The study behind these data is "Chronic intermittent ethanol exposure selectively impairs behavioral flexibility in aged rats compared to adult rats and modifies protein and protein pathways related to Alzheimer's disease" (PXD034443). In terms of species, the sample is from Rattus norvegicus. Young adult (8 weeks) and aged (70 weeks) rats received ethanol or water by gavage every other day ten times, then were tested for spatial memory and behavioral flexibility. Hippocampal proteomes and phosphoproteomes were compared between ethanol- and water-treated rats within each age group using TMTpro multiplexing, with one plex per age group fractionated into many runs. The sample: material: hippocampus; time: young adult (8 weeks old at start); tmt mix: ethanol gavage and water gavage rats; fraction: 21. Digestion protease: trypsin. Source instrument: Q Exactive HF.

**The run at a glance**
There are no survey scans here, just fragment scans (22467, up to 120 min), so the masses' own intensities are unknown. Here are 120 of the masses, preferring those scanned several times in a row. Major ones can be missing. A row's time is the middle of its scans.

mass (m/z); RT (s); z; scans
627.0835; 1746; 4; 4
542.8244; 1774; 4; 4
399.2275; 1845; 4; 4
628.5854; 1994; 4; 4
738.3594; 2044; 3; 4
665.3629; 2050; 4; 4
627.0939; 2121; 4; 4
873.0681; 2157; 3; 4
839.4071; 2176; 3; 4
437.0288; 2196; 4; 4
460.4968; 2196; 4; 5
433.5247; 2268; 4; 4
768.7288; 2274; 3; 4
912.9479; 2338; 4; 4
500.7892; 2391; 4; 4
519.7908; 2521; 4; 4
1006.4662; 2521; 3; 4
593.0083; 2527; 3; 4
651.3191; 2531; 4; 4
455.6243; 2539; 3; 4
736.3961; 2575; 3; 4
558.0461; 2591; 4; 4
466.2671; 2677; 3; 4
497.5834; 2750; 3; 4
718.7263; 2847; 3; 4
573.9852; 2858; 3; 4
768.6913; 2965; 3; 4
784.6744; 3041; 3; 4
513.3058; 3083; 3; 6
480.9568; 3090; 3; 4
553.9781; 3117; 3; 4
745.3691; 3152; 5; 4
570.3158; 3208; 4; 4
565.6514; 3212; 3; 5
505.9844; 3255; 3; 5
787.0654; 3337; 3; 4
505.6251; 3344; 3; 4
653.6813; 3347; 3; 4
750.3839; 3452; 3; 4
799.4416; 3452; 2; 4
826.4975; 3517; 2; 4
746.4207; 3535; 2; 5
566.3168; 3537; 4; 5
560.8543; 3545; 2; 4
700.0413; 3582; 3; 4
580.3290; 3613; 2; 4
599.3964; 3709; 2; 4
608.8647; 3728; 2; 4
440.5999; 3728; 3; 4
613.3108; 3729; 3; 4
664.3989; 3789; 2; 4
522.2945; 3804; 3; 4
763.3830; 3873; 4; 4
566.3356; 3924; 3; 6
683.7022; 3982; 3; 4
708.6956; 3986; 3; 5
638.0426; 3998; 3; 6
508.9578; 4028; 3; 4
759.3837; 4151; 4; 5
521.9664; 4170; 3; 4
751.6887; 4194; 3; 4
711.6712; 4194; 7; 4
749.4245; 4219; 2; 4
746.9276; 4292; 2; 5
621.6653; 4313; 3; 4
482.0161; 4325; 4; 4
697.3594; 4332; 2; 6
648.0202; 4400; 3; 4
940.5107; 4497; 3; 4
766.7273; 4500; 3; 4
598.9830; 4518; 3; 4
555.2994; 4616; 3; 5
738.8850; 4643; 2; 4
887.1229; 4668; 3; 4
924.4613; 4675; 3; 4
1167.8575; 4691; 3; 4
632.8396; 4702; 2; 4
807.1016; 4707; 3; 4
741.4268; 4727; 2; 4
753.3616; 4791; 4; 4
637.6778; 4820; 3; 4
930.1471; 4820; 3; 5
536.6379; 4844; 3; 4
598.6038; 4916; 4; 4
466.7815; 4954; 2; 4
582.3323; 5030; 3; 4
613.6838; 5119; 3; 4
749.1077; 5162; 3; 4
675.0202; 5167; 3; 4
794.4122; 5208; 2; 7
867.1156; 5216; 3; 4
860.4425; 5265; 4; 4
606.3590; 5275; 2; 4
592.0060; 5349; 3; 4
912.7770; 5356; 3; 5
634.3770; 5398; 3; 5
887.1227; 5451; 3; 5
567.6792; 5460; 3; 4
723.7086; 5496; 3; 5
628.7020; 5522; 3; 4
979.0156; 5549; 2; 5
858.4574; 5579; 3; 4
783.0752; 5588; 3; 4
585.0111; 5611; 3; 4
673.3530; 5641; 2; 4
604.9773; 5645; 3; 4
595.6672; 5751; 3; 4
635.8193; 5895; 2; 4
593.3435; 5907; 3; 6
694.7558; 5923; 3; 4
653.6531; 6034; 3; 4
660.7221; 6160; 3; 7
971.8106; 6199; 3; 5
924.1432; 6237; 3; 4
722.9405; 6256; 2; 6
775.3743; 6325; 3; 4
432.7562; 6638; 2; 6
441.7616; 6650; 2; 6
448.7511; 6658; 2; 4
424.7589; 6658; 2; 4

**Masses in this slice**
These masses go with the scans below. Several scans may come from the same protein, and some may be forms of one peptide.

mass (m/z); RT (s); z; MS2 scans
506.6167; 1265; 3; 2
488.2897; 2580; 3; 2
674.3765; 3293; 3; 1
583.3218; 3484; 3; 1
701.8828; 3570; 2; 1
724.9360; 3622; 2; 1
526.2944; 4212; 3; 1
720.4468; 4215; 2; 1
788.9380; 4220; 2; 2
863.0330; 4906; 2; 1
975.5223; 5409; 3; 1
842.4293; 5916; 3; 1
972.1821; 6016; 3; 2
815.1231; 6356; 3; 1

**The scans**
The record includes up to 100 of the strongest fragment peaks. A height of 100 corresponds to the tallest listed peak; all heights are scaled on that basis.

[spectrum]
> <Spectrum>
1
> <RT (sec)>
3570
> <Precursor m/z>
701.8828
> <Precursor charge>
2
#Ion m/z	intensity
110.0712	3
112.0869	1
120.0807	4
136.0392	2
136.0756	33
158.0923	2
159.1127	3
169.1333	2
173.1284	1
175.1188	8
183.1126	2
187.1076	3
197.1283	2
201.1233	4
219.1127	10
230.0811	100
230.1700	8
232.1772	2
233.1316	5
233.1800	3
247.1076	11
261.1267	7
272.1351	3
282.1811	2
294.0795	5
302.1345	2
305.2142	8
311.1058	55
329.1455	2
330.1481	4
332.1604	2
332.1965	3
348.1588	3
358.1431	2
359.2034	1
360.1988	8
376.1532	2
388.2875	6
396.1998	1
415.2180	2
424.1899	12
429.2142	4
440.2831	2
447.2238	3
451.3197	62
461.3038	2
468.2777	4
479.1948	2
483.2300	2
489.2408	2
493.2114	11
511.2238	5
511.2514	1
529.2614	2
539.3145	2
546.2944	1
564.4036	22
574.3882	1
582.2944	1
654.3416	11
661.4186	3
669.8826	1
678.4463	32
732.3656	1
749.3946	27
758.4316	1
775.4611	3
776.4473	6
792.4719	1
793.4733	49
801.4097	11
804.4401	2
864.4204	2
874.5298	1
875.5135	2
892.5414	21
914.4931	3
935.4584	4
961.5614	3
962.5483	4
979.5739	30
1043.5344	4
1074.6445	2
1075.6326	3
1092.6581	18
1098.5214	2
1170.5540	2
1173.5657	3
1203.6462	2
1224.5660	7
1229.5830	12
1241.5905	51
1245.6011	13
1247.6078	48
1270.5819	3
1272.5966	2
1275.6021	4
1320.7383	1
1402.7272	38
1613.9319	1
Best candidate: YM(ox)LSVDNLK(tmtpro)
Confidence: 0.99
Annotated peaks:
y1: 451.3197
b2: 311.1058
y4: 793.4733
imm Y: 136.0756
y3: 678.4463
y6: 979.5739
y2: 564.4036
y5: 892.5414
y7: 1092.6581
b3: 424.1899
b4-H2O: 493.2114
b2-CH4SO: 247.1076
whole tag: 305.2142
internal M(ox)L: 261.1267
y4-NH3: 776.4473
internal M(ox)L-CO: 233.1316
b4: 511.2238
internal LS: 201.1233
internal M(ox)LS-H2O: 330.1481
y6-NH3: 962.5483
y6-H2O: 961.5614
b4-CH4SO: 447.2238
y3-NH3: 661.4186
internal SV-CO: 159.1127
internal M(ox)LS: 348.1588
y4-H2O: 775.4611
internal SV: 187.1076
y7-NH3: 1075.6326
y5-NH3: 875.5135
internal VDN: 329.1455
internal LSVD: 415.2180
y7-H2O: 1074.6445
a4: 483.2300
internal LS-H2O: 183.1126
internal SVD: 302.1345
b5-CH4SO: 546.2944
precursor-CH4SO^2+: 669.8826
internal LS-CO: 173.1284
y5-H2O: 874.5298

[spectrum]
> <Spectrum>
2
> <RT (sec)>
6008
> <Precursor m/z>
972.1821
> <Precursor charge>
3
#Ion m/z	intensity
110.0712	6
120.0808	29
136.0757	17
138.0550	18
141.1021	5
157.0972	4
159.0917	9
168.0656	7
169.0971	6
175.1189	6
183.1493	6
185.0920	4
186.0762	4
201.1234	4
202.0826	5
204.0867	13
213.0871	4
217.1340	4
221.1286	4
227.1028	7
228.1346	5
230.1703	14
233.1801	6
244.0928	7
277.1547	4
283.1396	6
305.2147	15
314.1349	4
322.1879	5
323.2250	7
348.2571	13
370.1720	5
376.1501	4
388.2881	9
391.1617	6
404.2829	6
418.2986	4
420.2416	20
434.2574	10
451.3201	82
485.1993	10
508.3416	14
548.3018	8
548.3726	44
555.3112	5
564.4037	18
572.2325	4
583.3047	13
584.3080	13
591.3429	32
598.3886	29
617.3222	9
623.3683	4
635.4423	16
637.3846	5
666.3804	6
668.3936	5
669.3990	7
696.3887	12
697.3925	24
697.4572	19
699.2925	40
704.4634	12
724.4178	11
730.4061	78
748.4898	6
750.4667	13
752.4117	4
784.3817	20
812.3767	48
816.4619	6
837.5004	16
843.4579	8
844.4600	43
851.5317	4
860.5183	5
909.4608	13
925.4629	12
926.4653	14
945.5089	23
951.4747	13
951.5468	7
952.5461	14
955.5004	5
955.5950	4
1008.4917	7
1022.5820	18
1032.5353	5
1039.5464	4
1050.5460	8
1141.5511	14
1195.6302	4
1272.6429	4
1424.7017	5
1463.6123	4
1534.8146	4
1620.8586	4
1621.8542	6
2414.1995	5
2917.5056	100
Best candidate: (tmtpro)-ENC(triox)LILAVSPANSDLANSDALK(tmtpro)
Confidence: 0.90
Annotated peaks:
y1: 451.3201
b4: 812.3767
b3: 699.2925
a4: 784.3817
y7: 1022.5820
y2: 564.4037
y5: 837.5004
y3: 635.4423
whole tag: 305.2147
y4: 750.4667
b5: 925.4629
internal PANSD: 485.1993
b1: 434.2574
b2: 548.3018
y6: 951.5468
internal PAN: 283.1396
internal SPAN: 370.1720

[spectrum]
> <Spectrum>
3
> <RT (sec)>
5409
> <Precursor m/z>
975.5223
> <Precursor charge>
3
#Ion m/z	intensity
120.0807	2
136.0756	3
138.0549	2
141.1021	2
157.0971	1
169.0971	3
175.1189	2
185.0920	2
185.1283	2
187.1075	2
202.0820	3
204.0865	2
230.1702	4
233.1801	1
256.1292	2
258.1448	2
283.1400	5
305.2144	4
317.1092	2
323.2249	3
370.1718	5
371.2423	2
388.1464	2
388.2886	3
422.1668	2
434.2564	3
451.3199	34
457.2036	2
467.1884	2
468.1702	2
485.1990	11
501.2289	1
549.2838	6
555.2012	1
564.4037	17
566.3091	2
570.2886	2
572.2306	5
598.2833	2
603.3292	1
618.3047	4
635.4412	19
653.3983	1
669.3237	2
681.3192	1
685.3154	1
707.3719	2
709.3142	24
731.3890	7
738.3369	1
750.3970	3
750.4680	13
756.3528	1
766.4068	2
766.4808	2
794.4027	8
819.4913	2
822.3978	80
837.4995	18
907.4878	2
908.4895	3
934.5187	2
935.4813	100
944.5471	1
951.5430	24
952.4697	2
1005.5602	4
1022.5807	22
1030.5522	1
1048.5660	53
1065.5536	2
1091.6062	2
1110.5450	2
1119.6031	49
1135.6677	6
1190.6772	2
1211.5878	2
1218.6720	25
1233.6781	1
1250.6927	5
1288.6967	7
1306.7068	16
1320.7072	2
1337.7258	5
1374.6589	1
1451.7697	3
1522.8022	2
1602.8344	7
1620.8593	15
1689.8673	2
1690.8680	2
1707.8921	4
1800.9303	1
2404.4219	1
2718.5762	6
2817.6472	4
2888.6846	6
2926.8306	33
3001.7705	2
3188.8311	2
Relative to scan 2, this peptide measures about 10.02 Da heavier. The peaks in common include scan 2's b1, y1, y2, y3, y4, y5, y6 and y7. Moved by the same mass: that scan's b3 to 709.3142, b4 to 822.3978, b5 to 935.4813.
Best candidate: (tmtpro)-EN(deam)C(cam)LILAVSPANSDLANSDALK(tmtpro)
Confidence: 0.99
Annotated peaks:
b5: 935.4813
b4: 822.3978
b6: 1048.5660
b7: 1119.6031
y1: 451.3199
b8: 1218.6720
y6: 951.5430
b3: 709.3142
y7: 1022.5807
y3: 635.4412
y5: 837.4995
y2: 564.4037
y4: 750.4680
internal PANSD: 485.1990
a4: 794.4027
y13-NH3: 1602.8344
y8: 1135.6677
b2: 549.2838
internal PAN: 283.1400
internal SPAN: 370.1718
y10: 1337.7258
y9: 1250.6927
whole tag: 305.2144
y7-NH3: 1005.5602
internal NS: 202.0820
y11: 1451.7697
internal PA: 169.0971
b1: 434.2564
internal SPA: 256.1292
y14-NH3 isotope: 1690.8680
internal PANSDL: 598.2833
y6-NH3: 934.5187
a8: 1190.6772
internal PA-CO: 141.1021
internal LA: 185.1283
internal NSD: 317.1092
internal AVS: 258.1448
internal ANSD: 388.1464
y5-H2O: 819.4913
internal SP: 185.0920
a5: 907.4878
internal VS: 187.1075
y14-NH3: 1689.8673
a7: 1091.6062
y10-NH3: 1320.7072
y12: 1522.8022
a3: 681.3192
b6-H2O: 1030.5522
internal SP-CO: 157.0971

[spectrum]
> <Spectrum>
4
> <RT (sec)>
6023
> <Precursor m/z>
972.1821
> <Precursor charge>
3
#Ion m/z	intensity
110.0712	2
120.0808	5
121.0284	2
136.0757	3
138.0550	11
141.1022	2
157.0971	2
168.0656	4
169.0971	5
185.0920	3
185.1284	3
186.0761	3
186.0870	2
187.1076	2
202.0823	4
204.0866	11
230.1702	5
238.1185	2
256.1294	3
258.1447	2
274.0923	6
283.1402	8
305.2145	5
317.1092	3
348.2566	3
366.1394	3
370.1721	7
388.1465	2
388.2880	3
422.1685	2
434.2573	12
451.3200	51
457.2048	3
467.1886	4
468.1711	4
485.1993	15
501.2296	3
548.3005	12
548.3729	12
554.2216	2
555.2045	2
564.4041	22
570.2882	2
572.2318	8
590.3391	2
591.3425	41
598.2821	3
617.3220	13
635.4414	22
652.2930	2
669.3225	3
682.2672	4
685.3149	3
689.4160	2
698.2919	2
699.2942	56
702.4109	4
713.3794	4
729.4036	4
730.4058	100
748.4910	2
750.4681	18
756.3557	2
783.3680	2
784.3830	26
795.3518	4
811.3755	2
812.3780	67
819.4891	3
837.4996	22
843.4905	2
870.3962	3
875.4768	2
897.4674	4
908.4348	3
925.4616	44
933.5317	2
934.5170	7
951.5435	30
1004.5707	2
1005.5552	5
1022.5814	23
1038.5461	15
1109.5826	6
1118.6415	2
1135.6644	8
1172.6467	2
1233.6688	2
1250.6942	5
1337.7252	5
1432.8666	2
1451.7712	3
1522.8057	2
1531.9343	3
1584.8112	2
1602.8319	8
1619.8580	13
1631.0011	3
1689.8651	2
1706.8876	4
Same precursor as scan 2 and at about the same time. The peaks in common include that scan's b5, y1, y2, y3, y4, y5, y6 and y7.
Best candidate: (tmtpro)-ENC(triox)LILAVSPANSDLANSDALK(tmtpro)
Confidence: 0.90
Annotated peaks:
b4: 812.3780
b3: 699.2942
y1: 451.3200
b5: 925.4616
y6: 951.5435
a4: 784.3830
y7: 1022.5814
y5: 837.4996
y2: 564.4041
y3: 635.4414
y4: 750.4681
internal PANSD: 485.1993
b6: 1038.5461
y13: 1619.8580
b1: 434.2573
b2: 548.3005
y8: 1135.6644
y13-NH3: 1602.8319
internal PAN: 283.1402
internal SPAN: 370.1721
y6-NH3: 934.5170
b7: 1109.5826
y9: 1250.6942
y10: 1337.7252
y7-NH3: 1005.5552
whole tag: 305.2145
internal PA: 169.0971
y14: 1706.8876
a5: 897.4674
b4-NH3: 795.3518
b3-NH3: 682.2672
internal NS: 202.0823
b5-NH3: 908.4348
internal SP: 185.0920
internal NSD: 317.1092
internal PANSDL: 598.2821
internal SPA: 256.1294
y5-H2O: 819.4891
internal LA: 185.1284
y11: 1451.7712
internal PA-CO: 141.1022
internal ANSD: 388.1465
internal SP-CO: 157.0971
y6-H2O: 933.5317
internal VS: 187.1076
internal AN: 186.0870
internal SPA-H2O: 238.1185
y14-NH3: 1689.8651
y7-H2O: 1004.5707
y8-NH3: 1118.6415
y9-NH3: 1233.6688
internal AVS: 258.1447
y12: 1522.8057

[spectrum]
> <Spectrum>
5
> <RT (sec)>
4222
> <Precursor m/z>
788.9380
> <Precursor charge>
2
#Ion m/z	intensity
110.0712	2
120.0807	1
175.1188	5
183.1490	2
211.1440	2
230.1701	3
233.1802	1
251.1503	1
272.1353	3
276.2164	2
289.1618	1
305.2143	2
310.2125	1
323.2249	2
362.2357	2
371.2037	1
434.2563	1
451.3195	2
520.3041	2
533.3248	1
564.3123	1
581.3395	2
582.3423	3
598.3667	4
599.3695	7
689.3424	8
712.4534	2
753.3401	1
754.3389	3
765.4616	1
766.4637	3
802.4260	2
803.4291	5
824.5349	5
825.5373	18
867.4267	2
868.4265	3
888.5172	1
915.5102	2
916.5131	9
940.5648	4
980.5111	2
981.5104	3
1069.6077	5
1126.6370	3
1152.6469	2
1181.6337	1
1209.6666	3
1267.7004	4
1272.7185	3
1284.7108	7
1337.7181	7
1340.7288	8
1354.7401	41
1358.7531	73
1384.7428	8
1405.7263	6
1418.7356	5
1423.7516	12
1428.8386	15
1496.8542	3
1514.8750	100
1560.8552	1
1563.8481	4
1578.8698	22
Best candidate: (tmtpro)-GM(ox)EDLIPLVNR
Confidence: 0.90
Annotated peaks:
b4-CH4SO: 689.3424
b10-H2O: 1384.7428
y1: 175.1188
y7: 824.5349
y5: 598.3667
y2-NH3: 272.1353
b5-CH4SO: 802.4260
whole tag: 305.2143
b6-CH4SO: 915.5102
b1: 362.2357
y5-NH3: 581.3395
y2: 289.1618
y3-NH3: 371.2037
b4: 753.3401

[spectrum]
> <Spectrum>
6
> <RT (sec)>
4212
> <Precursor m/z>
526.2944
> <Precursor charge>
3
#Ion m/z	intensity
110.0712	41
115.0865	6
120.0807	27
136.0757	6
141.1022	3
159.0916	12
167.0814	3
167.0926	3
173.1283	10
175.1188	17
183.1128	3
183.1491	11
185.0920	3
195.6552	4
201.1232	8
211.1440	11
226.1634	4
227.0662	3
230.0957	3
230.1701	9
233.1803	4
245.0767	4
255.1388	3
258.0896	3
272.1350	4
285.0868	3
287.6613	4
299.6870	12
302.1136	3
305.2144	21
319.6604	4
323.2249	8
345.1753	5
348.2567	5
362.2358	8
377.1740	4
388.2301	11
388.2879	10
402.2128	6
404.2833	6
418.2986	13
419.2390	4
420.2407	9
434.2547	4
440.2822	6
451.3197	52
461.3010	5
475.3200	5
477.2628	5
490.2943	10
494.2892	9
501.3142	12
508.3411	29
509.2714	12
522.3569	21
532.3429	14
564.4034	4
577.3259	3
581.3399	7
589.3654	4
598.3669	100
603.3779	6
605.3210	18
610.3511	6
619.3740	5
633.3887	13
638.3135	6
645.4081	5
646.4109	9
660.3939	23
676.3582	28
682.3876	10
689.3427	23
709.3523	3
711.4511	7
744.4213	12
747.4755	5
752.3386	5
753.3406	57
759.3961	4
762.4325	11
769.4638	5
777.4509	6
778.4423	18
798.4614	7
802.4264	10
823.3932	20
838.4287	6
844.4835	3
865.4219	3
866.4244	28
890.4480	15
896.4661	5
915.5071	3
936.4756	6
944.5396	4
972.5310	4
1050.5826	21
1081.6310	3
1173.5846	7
The same neutral mass as scan 5, at another charge and at about the same time. Recurring here: scan 5's b1, b4, y1 and y5.
Best candidate: (tmtpro)-GM(ox)EDLIPLVNR
Confidence: 0.99
Annotated peaks:
y5: 598.3669
b4: 753.3406
b5: 866.4244
b4-CH4SO: 689.3427
whole tag: 305.2144
y1: 175.1188
y4: 501.3142
b2: 509.2714
y5^2+: 299.6870
y3: 388.2301
b5-CH4SO: 802.4264
b1: 362.2358
y6: 711.4511
y5-NH3: 581.3399
a5: 838.4287
b3: 638.3135
y2-NH3: 272.1350
b6-CH4SO: 915.5071
Likely also present: (tmtpro)-GGAIGHMLLPFR (3+), giving y3 419.2390, b3 490.2943, b4 603.3779, y5 645.4081

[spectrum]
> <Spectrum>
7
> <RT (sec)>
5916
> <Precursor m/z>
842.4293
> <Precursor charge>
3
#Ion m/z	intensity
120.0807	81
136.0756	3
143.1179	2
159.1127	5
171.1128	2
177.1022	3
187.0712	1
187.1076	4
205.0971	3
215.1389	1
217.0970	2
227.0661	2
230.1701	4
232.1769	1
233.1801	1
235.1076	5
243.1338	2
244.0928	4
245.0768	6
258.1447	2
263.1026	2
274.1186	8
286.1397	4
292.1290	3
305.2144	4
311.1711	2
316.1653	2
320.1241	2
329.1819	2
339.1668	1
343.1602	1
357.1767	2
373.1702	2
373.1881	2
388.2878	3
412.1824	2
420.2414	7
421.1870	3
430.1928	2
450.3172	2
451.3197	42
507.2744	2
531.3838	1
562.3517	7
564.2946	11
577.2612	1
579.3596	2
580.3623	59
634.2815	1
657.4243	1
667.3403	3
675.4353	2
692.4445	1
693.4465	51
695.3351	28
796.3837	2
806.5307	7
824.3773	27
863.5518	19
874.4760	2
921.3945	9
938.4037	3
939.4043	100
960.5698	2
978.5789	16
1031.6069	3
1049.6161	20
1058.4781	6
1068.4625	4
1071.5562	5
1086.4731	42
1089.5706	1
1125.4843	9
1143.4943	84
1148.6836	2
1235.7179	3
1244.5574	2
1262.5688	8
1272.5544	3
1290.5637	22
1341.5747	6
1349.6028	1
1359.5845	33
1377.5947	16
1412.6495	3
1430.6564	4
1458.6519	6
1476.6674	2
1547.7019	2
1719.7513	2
Best candidate: (tmtpro)-DSGMEDFGFSVADGLLEK(tmtpro)
Confidence: 0.99
Annotated peaks:
b6: 939.4043
b8: 1143.4943
imm F: 120.0807
y2: 580.3623
y3: 693.4465
y1: 451.3197
b7: 1086.4731
b10-H2O: 1359.5845
b4: 695.3351
b5: 824.3773
b9: 1290.5637
y7: 1049.6161
y5: 863.5518
y6: 978.5789
b10: 1377.5947
b3: 564.2946
b8-H2O: 1125.4843
b6-H2O: 921.3945
internal GFS-H2O: 274.1186
a9: 1262.5688
y4: 806.5307
y2-H2O: 562.3517
b1: 420.2414
b11-H2O: 1458.6519
a7: 1058.4781
internal ED: 245.0768
internal FS: 235.1076
internal SV-CO: 159.1127
b7-H2O: 1068.4625
internal SV: 187.1076
whole tag: 305.2144
internal ADG: 244.0928
internal VAD: 286.1397
internal FG: 205.0971
internal FG-CO: 177.1022
y9: 1235.7179
b9-H2O: 1272.5544
y7-H2O: 1031.6069
internal GFS: 292.1290
a4: 667.3403
y8: 1148.6836
y6-H2O: 960.5698
b2: 507.2744
internal DFG: 320.1241
internal ED-H2O: 227.0661
b11: 1476.6674
b14: 1719.7513
internal FS-H2O: 217.0970
internal DF: 263.1026
a5: 796.3837
y3-H2O: 675.4353
internal VA-CO: 143.1179
internal SVAD: 373.1702
internal SVA: 258.1447
internal ADGL: 357.1767
b12: 1547.7019
internal LE: 243.1338
internal VA: 171.1128
a10: 1349.6028
internal AD: 187.0712
internal VADG: 343.1602
internal LE-CO: 215.1389

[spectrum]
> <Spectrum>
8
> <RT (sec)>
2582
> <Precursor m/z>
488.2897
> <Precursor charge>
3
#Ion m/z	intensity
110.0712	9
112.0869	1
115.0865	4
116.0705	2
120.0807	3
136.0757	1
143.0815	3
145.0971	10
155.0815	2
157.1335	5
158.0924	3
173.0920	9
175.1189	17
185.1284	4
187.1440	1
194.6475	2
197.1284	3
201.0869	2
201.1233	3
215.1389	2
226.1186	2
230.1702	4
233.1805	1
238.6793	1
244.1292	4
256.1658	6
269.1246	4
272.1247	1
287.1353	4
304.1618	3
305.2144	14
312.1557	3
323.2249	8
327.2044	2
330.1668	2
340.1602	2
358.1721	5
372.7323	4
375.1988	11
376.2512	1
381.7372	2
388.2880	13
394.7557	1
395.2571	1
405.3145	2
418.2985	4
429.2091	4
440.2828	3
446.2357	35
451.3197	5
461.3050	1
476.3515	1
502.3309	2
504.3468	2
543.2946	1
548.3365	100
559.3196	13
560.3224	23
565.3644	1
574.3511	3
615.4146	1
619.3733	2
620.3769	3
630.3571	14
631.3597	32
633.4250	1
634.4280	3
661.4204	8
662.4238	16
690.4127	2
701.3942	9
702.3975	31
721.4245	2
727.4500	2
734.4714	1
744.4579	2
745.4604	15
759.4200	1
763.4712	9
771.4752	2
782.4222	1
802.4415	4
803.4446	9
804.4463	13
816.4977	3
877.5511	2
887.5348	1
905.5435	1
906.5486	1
Best candidate: K(tmtpro)DITAALAAER
Confidence: 0.90
Not ruled out: (tmtpro)-KDITAALAAER 0.10
Annotated peaks for the first candidate:
b2: 548.3365
y4: 446.2357
y1: 175.1189
whole tag: 305.2144
y6: 630.3571
y5: 559.3196
y3: 375.1988
internal TA-CO: 145.0971
internal TA: 173.0920
y7: 701.3942
b3: 661.4204
internal AAL: 256.1658
y3-NH3: 358.1721
internal AL-CO: 157.1335
y2-NH3: 287.1353
internal AA-CO: 115.0865
internal AL: 185.1284
y8: 802.4415
y4-NH3: 429.2091
internal TAA: 244.1292
b4-H2O^2+: 372.7323
internal AA: 143.0815
y1-NH3: 158.0924
internal DIT-H2O: 312.1557
y2: 304.1618
internal IT-H2O: 197.1284
internal AALA: 327.2044
internal AE: 201.0869
a1: 405.3145
b4^2+: 381.7372
b4-H2O: 744.4579
internal TA-H2O: 155.0815
internal DIT: 330.1668
internal IT: 215.1389
internal TAA-H2O: 226.1186
a3: 633.4250
imm R-NH3: 112.0869
internal AAE: 272.1247
internal IT-CO: 187.1440

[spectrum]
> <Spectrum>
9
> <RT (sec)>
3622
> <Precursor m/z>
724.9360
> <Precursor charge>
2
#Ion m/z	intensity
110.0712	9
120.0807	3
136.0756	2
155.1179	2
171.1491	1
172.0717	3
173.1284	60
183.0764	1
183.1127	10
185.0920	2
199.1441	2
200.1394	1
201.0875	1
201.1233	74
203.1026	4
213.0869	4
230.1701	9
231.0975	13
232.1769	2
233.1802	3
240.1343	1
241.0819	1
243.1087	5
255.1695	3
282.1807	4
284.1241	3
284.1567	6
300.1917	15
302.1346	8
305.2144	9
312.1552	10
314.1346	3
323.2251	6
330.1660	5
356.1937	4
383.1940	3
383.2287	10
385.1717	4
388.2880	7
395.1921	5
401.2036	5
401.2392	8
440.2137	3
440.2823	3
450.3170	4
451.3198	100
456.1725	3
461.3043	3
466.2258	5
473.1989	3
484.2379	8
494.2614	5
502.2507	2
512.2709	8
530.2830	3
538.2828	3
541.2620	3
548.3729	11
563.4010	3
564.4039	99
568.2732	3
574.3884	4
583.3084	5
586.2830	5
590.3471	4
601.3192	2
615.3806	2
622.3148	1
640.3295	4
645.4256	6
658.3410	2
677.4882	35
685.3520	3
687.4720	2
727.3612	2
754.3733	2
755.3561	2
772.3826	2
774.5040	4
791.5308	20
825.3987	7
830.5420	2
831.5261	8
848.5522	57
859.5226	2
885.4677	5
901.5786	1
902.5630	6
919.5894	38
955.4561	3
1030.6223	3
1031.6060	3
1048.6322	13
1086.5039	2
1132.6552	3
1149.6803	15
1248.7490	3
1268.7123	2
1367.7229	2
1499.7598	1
Best candidate: TVVTEAGNLLK(tmtpro)
Confidence: 0.99
Annotated peaks:
y1: 451.3198
y2: 564.4039
b2: 201.1233
a2: 173.1284
y5: 848.5522
y6: 919.5894
y3: 677.4882
y4: 791.5308
b3: 300.1917
y8: 1149.6803
internal TE: 231.0975
y7: 1048.6322
internal VTE-H2O: 312.1552
b2-H2O: 183.1127
b4-H2O: 383.2287
whole tag: 305.2144
internal TEA: 302.1346
b5-H2O: 512.2709
y5-NH3: 831.5261
b4: 401.2392
y6-NH3: 902.5630
internal VTE: 330.1660
b6-H2O: 583.3084
internal AGN: 243.1087
internal VTEA: 401.2036
b9: 885.4677
b3-H2O: 282.1807
internal TE-CO: 203.1026
internal TE-H2O: 213.0869
b7-H2O: 640.3295
internal AGNL: 356.1937
y4-NH3: 774.5040
y9: 1248.7490
y7-H2O: 1030.6223
y7-NH3: 1031.6060
y8-NH3: 1132.6552
internal TEA-H2O: 284.1241
b5: 530.2830
internal GN: 172.0717
b8: 772.3826
b6: 601.3192
b8-NH3: 755.3561
internal VV: 199.1441
b8-H2O: 754.3733
b7: 658.3410
internal VV-CO: 171.1491
internal EA: 201.0875
internal EA-H2O: 183.0764

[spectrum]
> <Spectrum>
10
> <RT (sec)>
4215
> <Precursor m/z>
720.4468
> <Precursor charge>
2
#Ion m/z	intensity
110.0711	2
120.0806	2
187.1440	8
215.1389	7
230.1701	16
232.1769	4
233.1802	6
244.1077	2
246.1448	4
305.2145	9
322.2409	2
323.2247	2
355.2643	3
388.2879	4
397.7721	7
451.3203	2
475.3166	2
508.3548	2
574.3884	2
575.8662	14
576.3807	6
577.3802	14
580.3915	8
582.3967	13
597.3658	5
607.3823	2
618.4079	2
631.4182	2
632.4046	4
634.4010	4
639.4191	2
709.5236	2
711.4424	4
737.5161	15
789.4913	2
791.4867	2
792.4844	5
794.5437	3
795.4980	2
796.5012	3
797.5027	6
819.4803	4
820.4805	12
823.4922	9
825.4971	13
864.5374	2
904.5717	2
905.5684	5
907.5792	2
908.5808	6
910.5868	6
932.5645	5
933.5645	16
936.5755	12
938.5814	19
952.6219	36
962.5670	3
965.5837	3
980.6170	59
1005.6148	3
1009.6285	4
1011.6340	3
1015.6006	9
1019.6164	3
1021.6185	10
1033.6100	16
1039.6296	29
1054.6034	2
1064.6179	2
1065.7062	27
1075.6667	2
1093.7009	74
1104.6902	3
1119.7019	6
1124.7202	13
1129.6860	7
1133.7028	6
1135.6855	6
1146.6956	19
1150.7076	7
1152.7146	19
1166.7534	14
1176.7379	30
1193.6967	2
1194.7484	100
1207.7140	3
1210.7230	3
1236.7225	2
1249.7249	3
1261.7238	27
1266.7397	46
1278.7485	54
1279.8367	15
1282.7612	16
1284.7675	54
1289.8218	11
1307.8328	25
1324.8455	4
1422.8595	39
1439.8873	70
Best candidate: (tmtpro)-K(tmtpro)GWLTIN
Confidence: 0.95
Annotated peaks:
b5: 1194.7484
b4: 1093.7009
precursor: 1439.8873
b3: 980.6170
a3: 952.6219
b5-H2O: 1176.7379
a4: 1065.7062
b6: 1307.8328
a6: 1279.8367
b1: 737.5161
a5: 1166.7534
b6-H2O: 1289.8218
whole tag: 305.2145
y2: 246.1448
precursor-H2O^2+: 711.4424
b2: 794.5437
a1: 709.5236

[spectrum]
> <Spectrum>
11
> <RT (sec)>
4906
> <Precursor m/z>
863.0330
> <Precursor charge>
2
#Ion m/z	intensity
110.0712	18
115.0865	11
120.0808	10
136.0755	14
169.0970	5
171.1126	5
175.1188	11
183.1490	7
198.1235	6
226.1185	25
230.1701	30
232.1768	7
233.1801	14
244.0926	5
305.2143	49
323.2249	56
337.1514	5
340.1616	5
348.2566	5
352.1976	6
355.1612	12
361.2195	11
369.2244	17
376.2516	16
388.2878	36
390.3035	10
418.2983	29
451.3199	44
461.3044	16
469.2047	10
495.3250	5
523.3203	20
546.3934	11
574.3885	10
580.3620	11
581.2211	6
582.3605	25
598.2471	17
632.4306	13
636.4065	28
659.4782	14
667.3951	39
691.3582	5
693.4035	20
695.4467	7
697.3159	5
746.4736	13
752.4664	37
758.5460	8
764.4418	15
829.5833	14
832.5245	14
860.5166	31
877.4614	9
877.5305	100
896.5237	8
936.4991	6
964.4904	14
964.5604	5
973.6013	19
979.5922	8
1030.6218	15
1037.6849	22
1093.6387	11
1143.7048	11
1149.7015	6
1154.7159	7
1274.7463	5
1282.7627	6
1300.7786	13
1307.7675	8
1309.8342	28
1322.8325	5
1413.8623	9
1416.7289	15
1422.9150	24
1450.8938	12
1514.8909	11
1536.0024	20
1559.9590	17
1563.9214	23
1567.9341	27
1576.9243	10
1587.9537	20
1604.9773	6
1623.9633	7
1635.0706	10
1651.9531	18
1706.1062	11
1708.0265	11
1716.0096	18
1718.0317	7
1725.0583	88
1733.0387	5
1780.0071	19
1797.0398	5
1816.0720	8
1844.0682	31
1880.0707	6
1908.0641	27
Best candidate: (tmtpro)-LTINNIGIMK(tmtpro)
Confidence: 0.99
Annotated peaks:
precursor: 1725.0583
whole tag: 305.2143
y1: 451.3199
y4: 752.4664
b5: 860.5166
b1: 418.2983
y2: 582.3605
b6: 973.6013
b7: 1030.6218
a5: 832.5245
b4: 746.4736
b3: 632.4306
y7: 1093.6387
b8: 1143.7048
a1: 390.3035
y9: 1307.7675
y6: 979.5922
y3: 695.4467
b9: 1274.7463

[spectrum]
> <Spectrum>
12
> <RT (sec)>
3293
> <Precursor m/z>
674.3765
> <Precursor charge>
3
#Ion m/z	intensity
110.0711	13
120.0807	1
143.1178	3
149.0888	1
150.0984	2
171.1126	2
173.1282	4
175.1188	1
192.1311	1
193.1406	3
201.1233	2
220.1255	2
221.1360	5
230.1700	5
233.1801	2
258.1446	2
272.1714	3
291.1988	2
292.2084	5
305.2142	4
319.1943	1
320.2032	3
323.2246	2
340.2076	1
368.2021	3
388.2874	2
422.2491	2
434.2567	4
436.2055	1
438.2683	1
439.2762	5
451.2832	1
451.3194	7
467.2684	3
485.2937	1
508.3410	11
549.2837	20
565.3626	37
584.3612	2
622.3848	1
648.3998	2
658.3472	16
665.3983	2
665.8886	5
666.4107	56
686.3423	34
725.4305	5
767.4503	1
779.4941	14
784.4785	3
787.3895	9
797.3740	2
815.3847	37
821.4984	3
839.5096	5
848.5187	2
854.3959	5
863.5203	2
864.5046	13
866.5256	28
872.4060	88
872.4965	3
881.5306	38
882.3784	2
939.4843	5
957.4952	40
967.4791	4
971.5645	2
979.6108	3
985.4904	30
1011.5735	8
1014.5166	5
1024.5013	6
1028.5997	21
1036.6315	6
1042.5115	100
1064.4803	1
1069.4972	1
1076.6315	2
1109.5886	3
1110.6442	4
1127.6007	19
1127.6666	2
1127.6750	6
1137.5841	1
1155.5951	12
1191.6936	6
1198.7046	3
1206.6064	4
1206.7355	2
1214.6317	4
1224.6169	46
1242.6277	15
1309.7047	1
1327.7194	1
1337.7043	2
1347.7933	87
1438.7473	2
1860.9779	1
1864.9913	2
Best candidate: (tmtpro)-EDHEGLGISITGGK(tmtpro)
Confidence: 0.99
Annotated peaks:
b7: 1042.5115
b5: 872.4060
y4: 666.4107
b9-H2O: 1224.6169
a6: 957.4952
b4: 815.3847
y3: 565.3626
b3: 686.3423
b6: 985.4904
y6: 866.5256
b2: 549.2837
a8: 1127.6007
a3: 658.3472
b9: 1242.6277
y5: 779.4941
imm H: 110.0711
b8: 1155.5951
y2: 508.3410
a4: 787.3895
y1: 451.3194
y8: 1036.6315
b7-H2O: 1024.5013
b5-H2O: 854.3959
a7: 1014.5166
b1: 434.2567
internal IS-CO: 173.1282
b6-H2O: 967.4791
a9: 1214.6317
whole tag: 305.2142
internal GL-CO: 143.1178
y7: 979.6108
b10-H2O: 1337.7043
y6-H2O: 848.5187
internal IS: 201.1233
b4-H2O: 797.3740
y4-H2O: 648.3998
internal GIS: 258.1446
b11-H2O: 1438.7473
internal GL: 171.1126
y10: 1206.7355
b8-H2O: 1137.5841

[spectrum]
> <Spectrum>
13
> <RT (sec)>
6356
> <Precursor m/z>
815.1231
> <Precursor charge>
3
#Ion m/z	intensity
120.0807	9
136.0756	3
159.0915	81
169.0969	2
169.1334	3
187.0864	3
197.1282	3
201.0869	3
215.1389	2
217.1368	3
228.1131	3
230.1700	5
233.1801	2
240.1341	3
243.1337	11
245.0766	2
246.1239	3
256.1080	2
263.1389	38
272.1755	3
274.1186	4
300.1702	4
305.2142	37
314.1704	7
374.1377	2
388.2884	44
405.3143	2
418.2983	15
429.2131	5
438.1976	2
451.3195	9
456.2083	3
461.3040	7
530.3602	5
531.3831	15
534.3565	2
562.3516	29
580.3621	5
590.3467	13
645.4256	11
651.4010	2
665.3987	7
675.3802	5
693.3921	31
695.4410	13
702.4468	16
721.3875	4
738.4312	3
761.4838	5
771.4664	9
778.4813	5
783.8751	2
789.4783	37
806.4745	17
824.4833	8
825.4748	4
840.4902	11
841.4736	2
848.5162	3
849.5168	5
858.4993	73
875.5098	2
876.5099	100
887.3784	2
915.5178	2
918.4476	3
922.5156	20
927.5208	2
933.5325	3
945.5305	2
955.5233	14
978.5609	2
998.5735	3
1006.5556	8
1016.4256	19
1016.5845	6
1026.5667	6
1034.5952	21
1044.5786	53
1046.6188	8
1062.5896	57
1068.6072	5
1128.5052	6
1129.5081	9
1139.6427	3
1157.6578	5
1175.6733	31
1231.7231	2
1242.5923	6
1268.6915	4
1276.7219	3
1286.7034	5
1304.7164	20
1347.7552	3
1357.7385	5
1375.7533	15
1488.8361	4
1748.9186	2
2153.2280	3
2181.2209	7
Best candidate: (tmtpro)-LINGSSWLEALMEK(tmtpro)PF
Confidence: 0.99
Annotated peaks:
b6: 876.5099
imm W: 159.0915
b6-H2O: 858.4993
b7: 1062.5896
b7-H2O: 1044.5786
y2: 263.1389
whole tag: 305.2142
b5: 789.4783
internal MEK(tmtpro): 693.3921
b8: 1175.6733
internal EK(tmtpro): 562.3516
a7: 1034.5952
b9: 1304.7164
y4-H2O: 806.4745
b4: 702.4468
b2: 531.3831
b1: 418.2983
b10: 1375.7533
y5: 955.5233
y3: 695.4410
internal LE: 243.1337
b3: 645.4256
b5-H2O: 771.4664
imm F: 120.0807
y4: 824.4833
internal LEA: 314.1704
b14: 2181.2209
internal WLE: 429.2131
b9-H2O: 1286.7034
b8-H2O: 1157.6578
b10-H2O: 1357.7385
internal MEK(tmtpro)-H2O: 675.3802
y6: 1068.6072
internal K(tmtpro)P: 530.3602
a5: 761.4838
internal SW: 274.1186
internal WL: 300.1702
b11: 1488.8361
y8: 1268.6915
a9: 1276.7219
a6: 848.5162
internal EA: 201.0869
y7: 1139.6427
a10: 1347.7552
a14: 2153.2280
internal WL-CO: 272.1755
internal SW-CO: 246.1239
internal SW-H2O: 256.1080
internal LE-CO: 215.1389
b13: 1748.9186
internal EK(tmtpro)-CO: 534.3565

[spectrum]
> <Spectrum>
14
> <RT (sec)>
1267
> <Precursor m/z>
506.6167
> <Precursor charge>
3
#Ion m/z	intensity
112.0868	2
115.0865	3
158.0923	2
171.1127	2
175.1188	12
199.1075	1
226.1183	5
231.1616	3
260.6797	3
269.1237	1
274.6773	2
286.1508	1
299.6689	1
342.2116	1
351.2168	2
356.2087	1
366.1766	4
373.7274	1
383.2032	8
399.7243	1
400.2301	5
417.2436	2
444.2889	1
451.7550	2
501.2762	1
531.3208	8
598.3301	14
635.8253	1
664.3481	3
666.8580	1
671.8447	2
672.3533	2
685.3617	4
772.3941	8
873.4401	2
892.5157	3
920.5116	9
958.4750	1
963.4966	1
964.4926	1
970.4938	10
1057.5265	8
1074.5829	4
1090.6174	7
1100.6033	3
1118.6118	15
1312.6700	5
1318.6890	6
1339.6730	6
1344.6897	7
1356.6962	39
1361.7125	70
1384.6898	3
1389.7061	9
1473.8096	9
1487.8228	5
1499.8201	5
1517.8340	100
Best candidate: (tmtpro)-RSPTSSPTPQR
Confidence: 0.99
Annotated peaks:
precursor: 1517.8340
b8: 1118.6118
y5: 598.3301
y1: 175.1188
y9: 970.4938
b6: 920.5116
y10: 1057.5265
y3-NH3: 383.2032
y7: 772.3941
b2-NH3: 531.3208
a8: 1090.6174
y3: 400.2301
y6: 685.3617
b8-H2O: 1100.6033
b1^2+: 231.1616
a6: 892.5157
b6-H2O^2+: 451.7550
y8: 873.4401
b5^2+: 417.2436
imm R-NH3: 112.0868
y1-NH3: 158.0923
b2^2+: 274.6773
y4: 501.2762
y5^2+: 299.6689
y2-NH3: 286.1508
b4^2+: 373.7274

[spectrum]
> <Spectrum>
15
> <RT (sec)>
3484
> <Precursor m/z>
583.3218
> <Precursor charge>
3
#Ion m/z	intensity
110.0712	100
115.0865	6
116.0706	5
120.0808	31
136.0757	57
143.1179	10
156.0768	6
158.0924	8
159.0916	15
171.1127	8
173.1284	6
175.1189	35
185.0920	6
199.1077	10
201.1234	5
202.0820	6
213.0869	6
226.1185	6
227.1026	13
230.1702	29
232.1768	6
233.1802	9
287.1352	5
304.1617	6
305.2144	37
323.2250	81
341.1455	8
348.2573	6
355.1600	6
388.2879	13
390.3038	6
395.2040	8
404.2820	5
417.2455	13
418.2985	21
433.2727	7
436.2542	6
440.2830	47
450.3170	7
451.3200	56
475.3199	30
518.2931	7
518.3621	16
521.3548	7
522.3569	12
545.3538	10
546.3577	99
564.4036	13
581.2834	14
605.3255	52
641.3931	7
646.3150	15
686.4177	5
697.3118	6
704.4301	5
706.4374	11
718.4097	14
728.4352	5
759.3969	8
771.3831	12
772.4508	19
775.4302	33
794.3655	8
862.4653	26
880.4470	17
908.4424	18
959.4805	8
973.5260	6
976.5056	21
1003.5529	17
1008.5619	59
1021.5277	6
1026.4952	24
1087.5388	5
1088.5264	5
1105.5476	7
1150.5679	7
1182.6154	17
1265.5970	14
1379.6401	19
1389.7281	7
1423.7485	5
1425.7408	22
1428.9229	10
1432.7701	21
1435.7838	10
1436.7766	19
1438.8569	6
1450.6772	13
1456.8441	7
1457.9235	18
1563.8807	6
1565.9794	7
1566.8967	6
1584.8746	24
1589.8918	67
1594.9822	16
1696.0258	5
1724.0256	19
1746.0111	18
Best candidate: (tmtpro)-LGAPENSGISTLER
Confidence: 0.99
Annotated peaks:
b3: 546.3577
y5: 605.3255
whole tag: 305.2144
y1: 175.1189
y7: 775.4302
b2: 475.3199
y8: 862.4653
b1: 418.2985
y9: 976.5056
b5: 772.4508
a3: 518.3621
y6: 718.4097
y3: 417.2455
internal PEN: 341.1455
y9-NH3: 959.4805
y1-NH3: 158.0924
y4: 518.2931
y10: 1105.5476
a1: 390.3038
y2: 304.1617
b7: 973.5260
internal GAPE: 355.1600
internal GAP: 226.1185
y2-NH3: 287.1352
y10-H2O: 1087.5388
y10-NH3: 1088.5264

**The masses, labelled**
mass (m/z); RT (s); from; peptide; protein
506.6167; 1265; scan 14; (tmtpro)-RSPTSSPTPQR; Dnm1
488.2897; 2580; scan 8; K(tmtpro)DITAALAAER (site uncertain); Dnm1
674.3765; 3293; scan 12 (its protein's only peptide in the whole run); (tmtpro)-EDHEGLGISITGGK(tmtpro); Gopc (rests on one peptide)
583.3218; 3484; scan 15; (tmtpro)-LGAPENSGISTLER; Farp1
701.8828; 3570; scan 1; YM(ox)LSVDNLK(tmtpro); Dnm1
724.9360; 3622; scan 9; TVVTEAGNLLK(tmtpro); Psap
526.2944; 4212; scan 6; (tmtpro)-GM(ox)EDLIPLVNR; Dnm1
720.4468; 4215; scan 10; (tmtpro)-K(tmtpro)GWLTIN; Dnm1
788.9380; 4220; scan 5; (tmtpro)-GM(ox)EDLIPLVNR; Dnm1
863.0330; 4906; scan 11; (tmtpro)-LTINNIGIMK(tmtpro); Dnm1
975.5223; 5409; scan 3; (tmtpro)-EN(deam)C(cam)LILAVSPANSDLANSDALK(tmtpro); Dnm1
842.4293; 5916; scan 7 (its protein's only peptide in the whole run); (tmtpro)-DSGMEDFGFSVADGLLEK(tmtpro); Grip1 (rests on one peptide)
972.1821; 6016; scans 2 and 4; (tmtpro)-ENC(triox)LILAVSPANSDLANSDALK(tmtpro); Dnm1
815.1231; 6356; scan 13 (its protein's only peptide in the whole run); (tmtpro)-LINGSSWLEALMEK(tmtpro)PF; Vps33a (rests on one peptide)

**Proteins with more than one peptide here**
- Scans 1, 2, 3, 4, 5, 6, 8, 10, 11 and 14: 7 peptides of Dynamin-1 (Dnm1, P21575). These scans cover residues 5-15, 167-188, 246-256, 523-535, 563-571 and 773-783 of its 864 residues.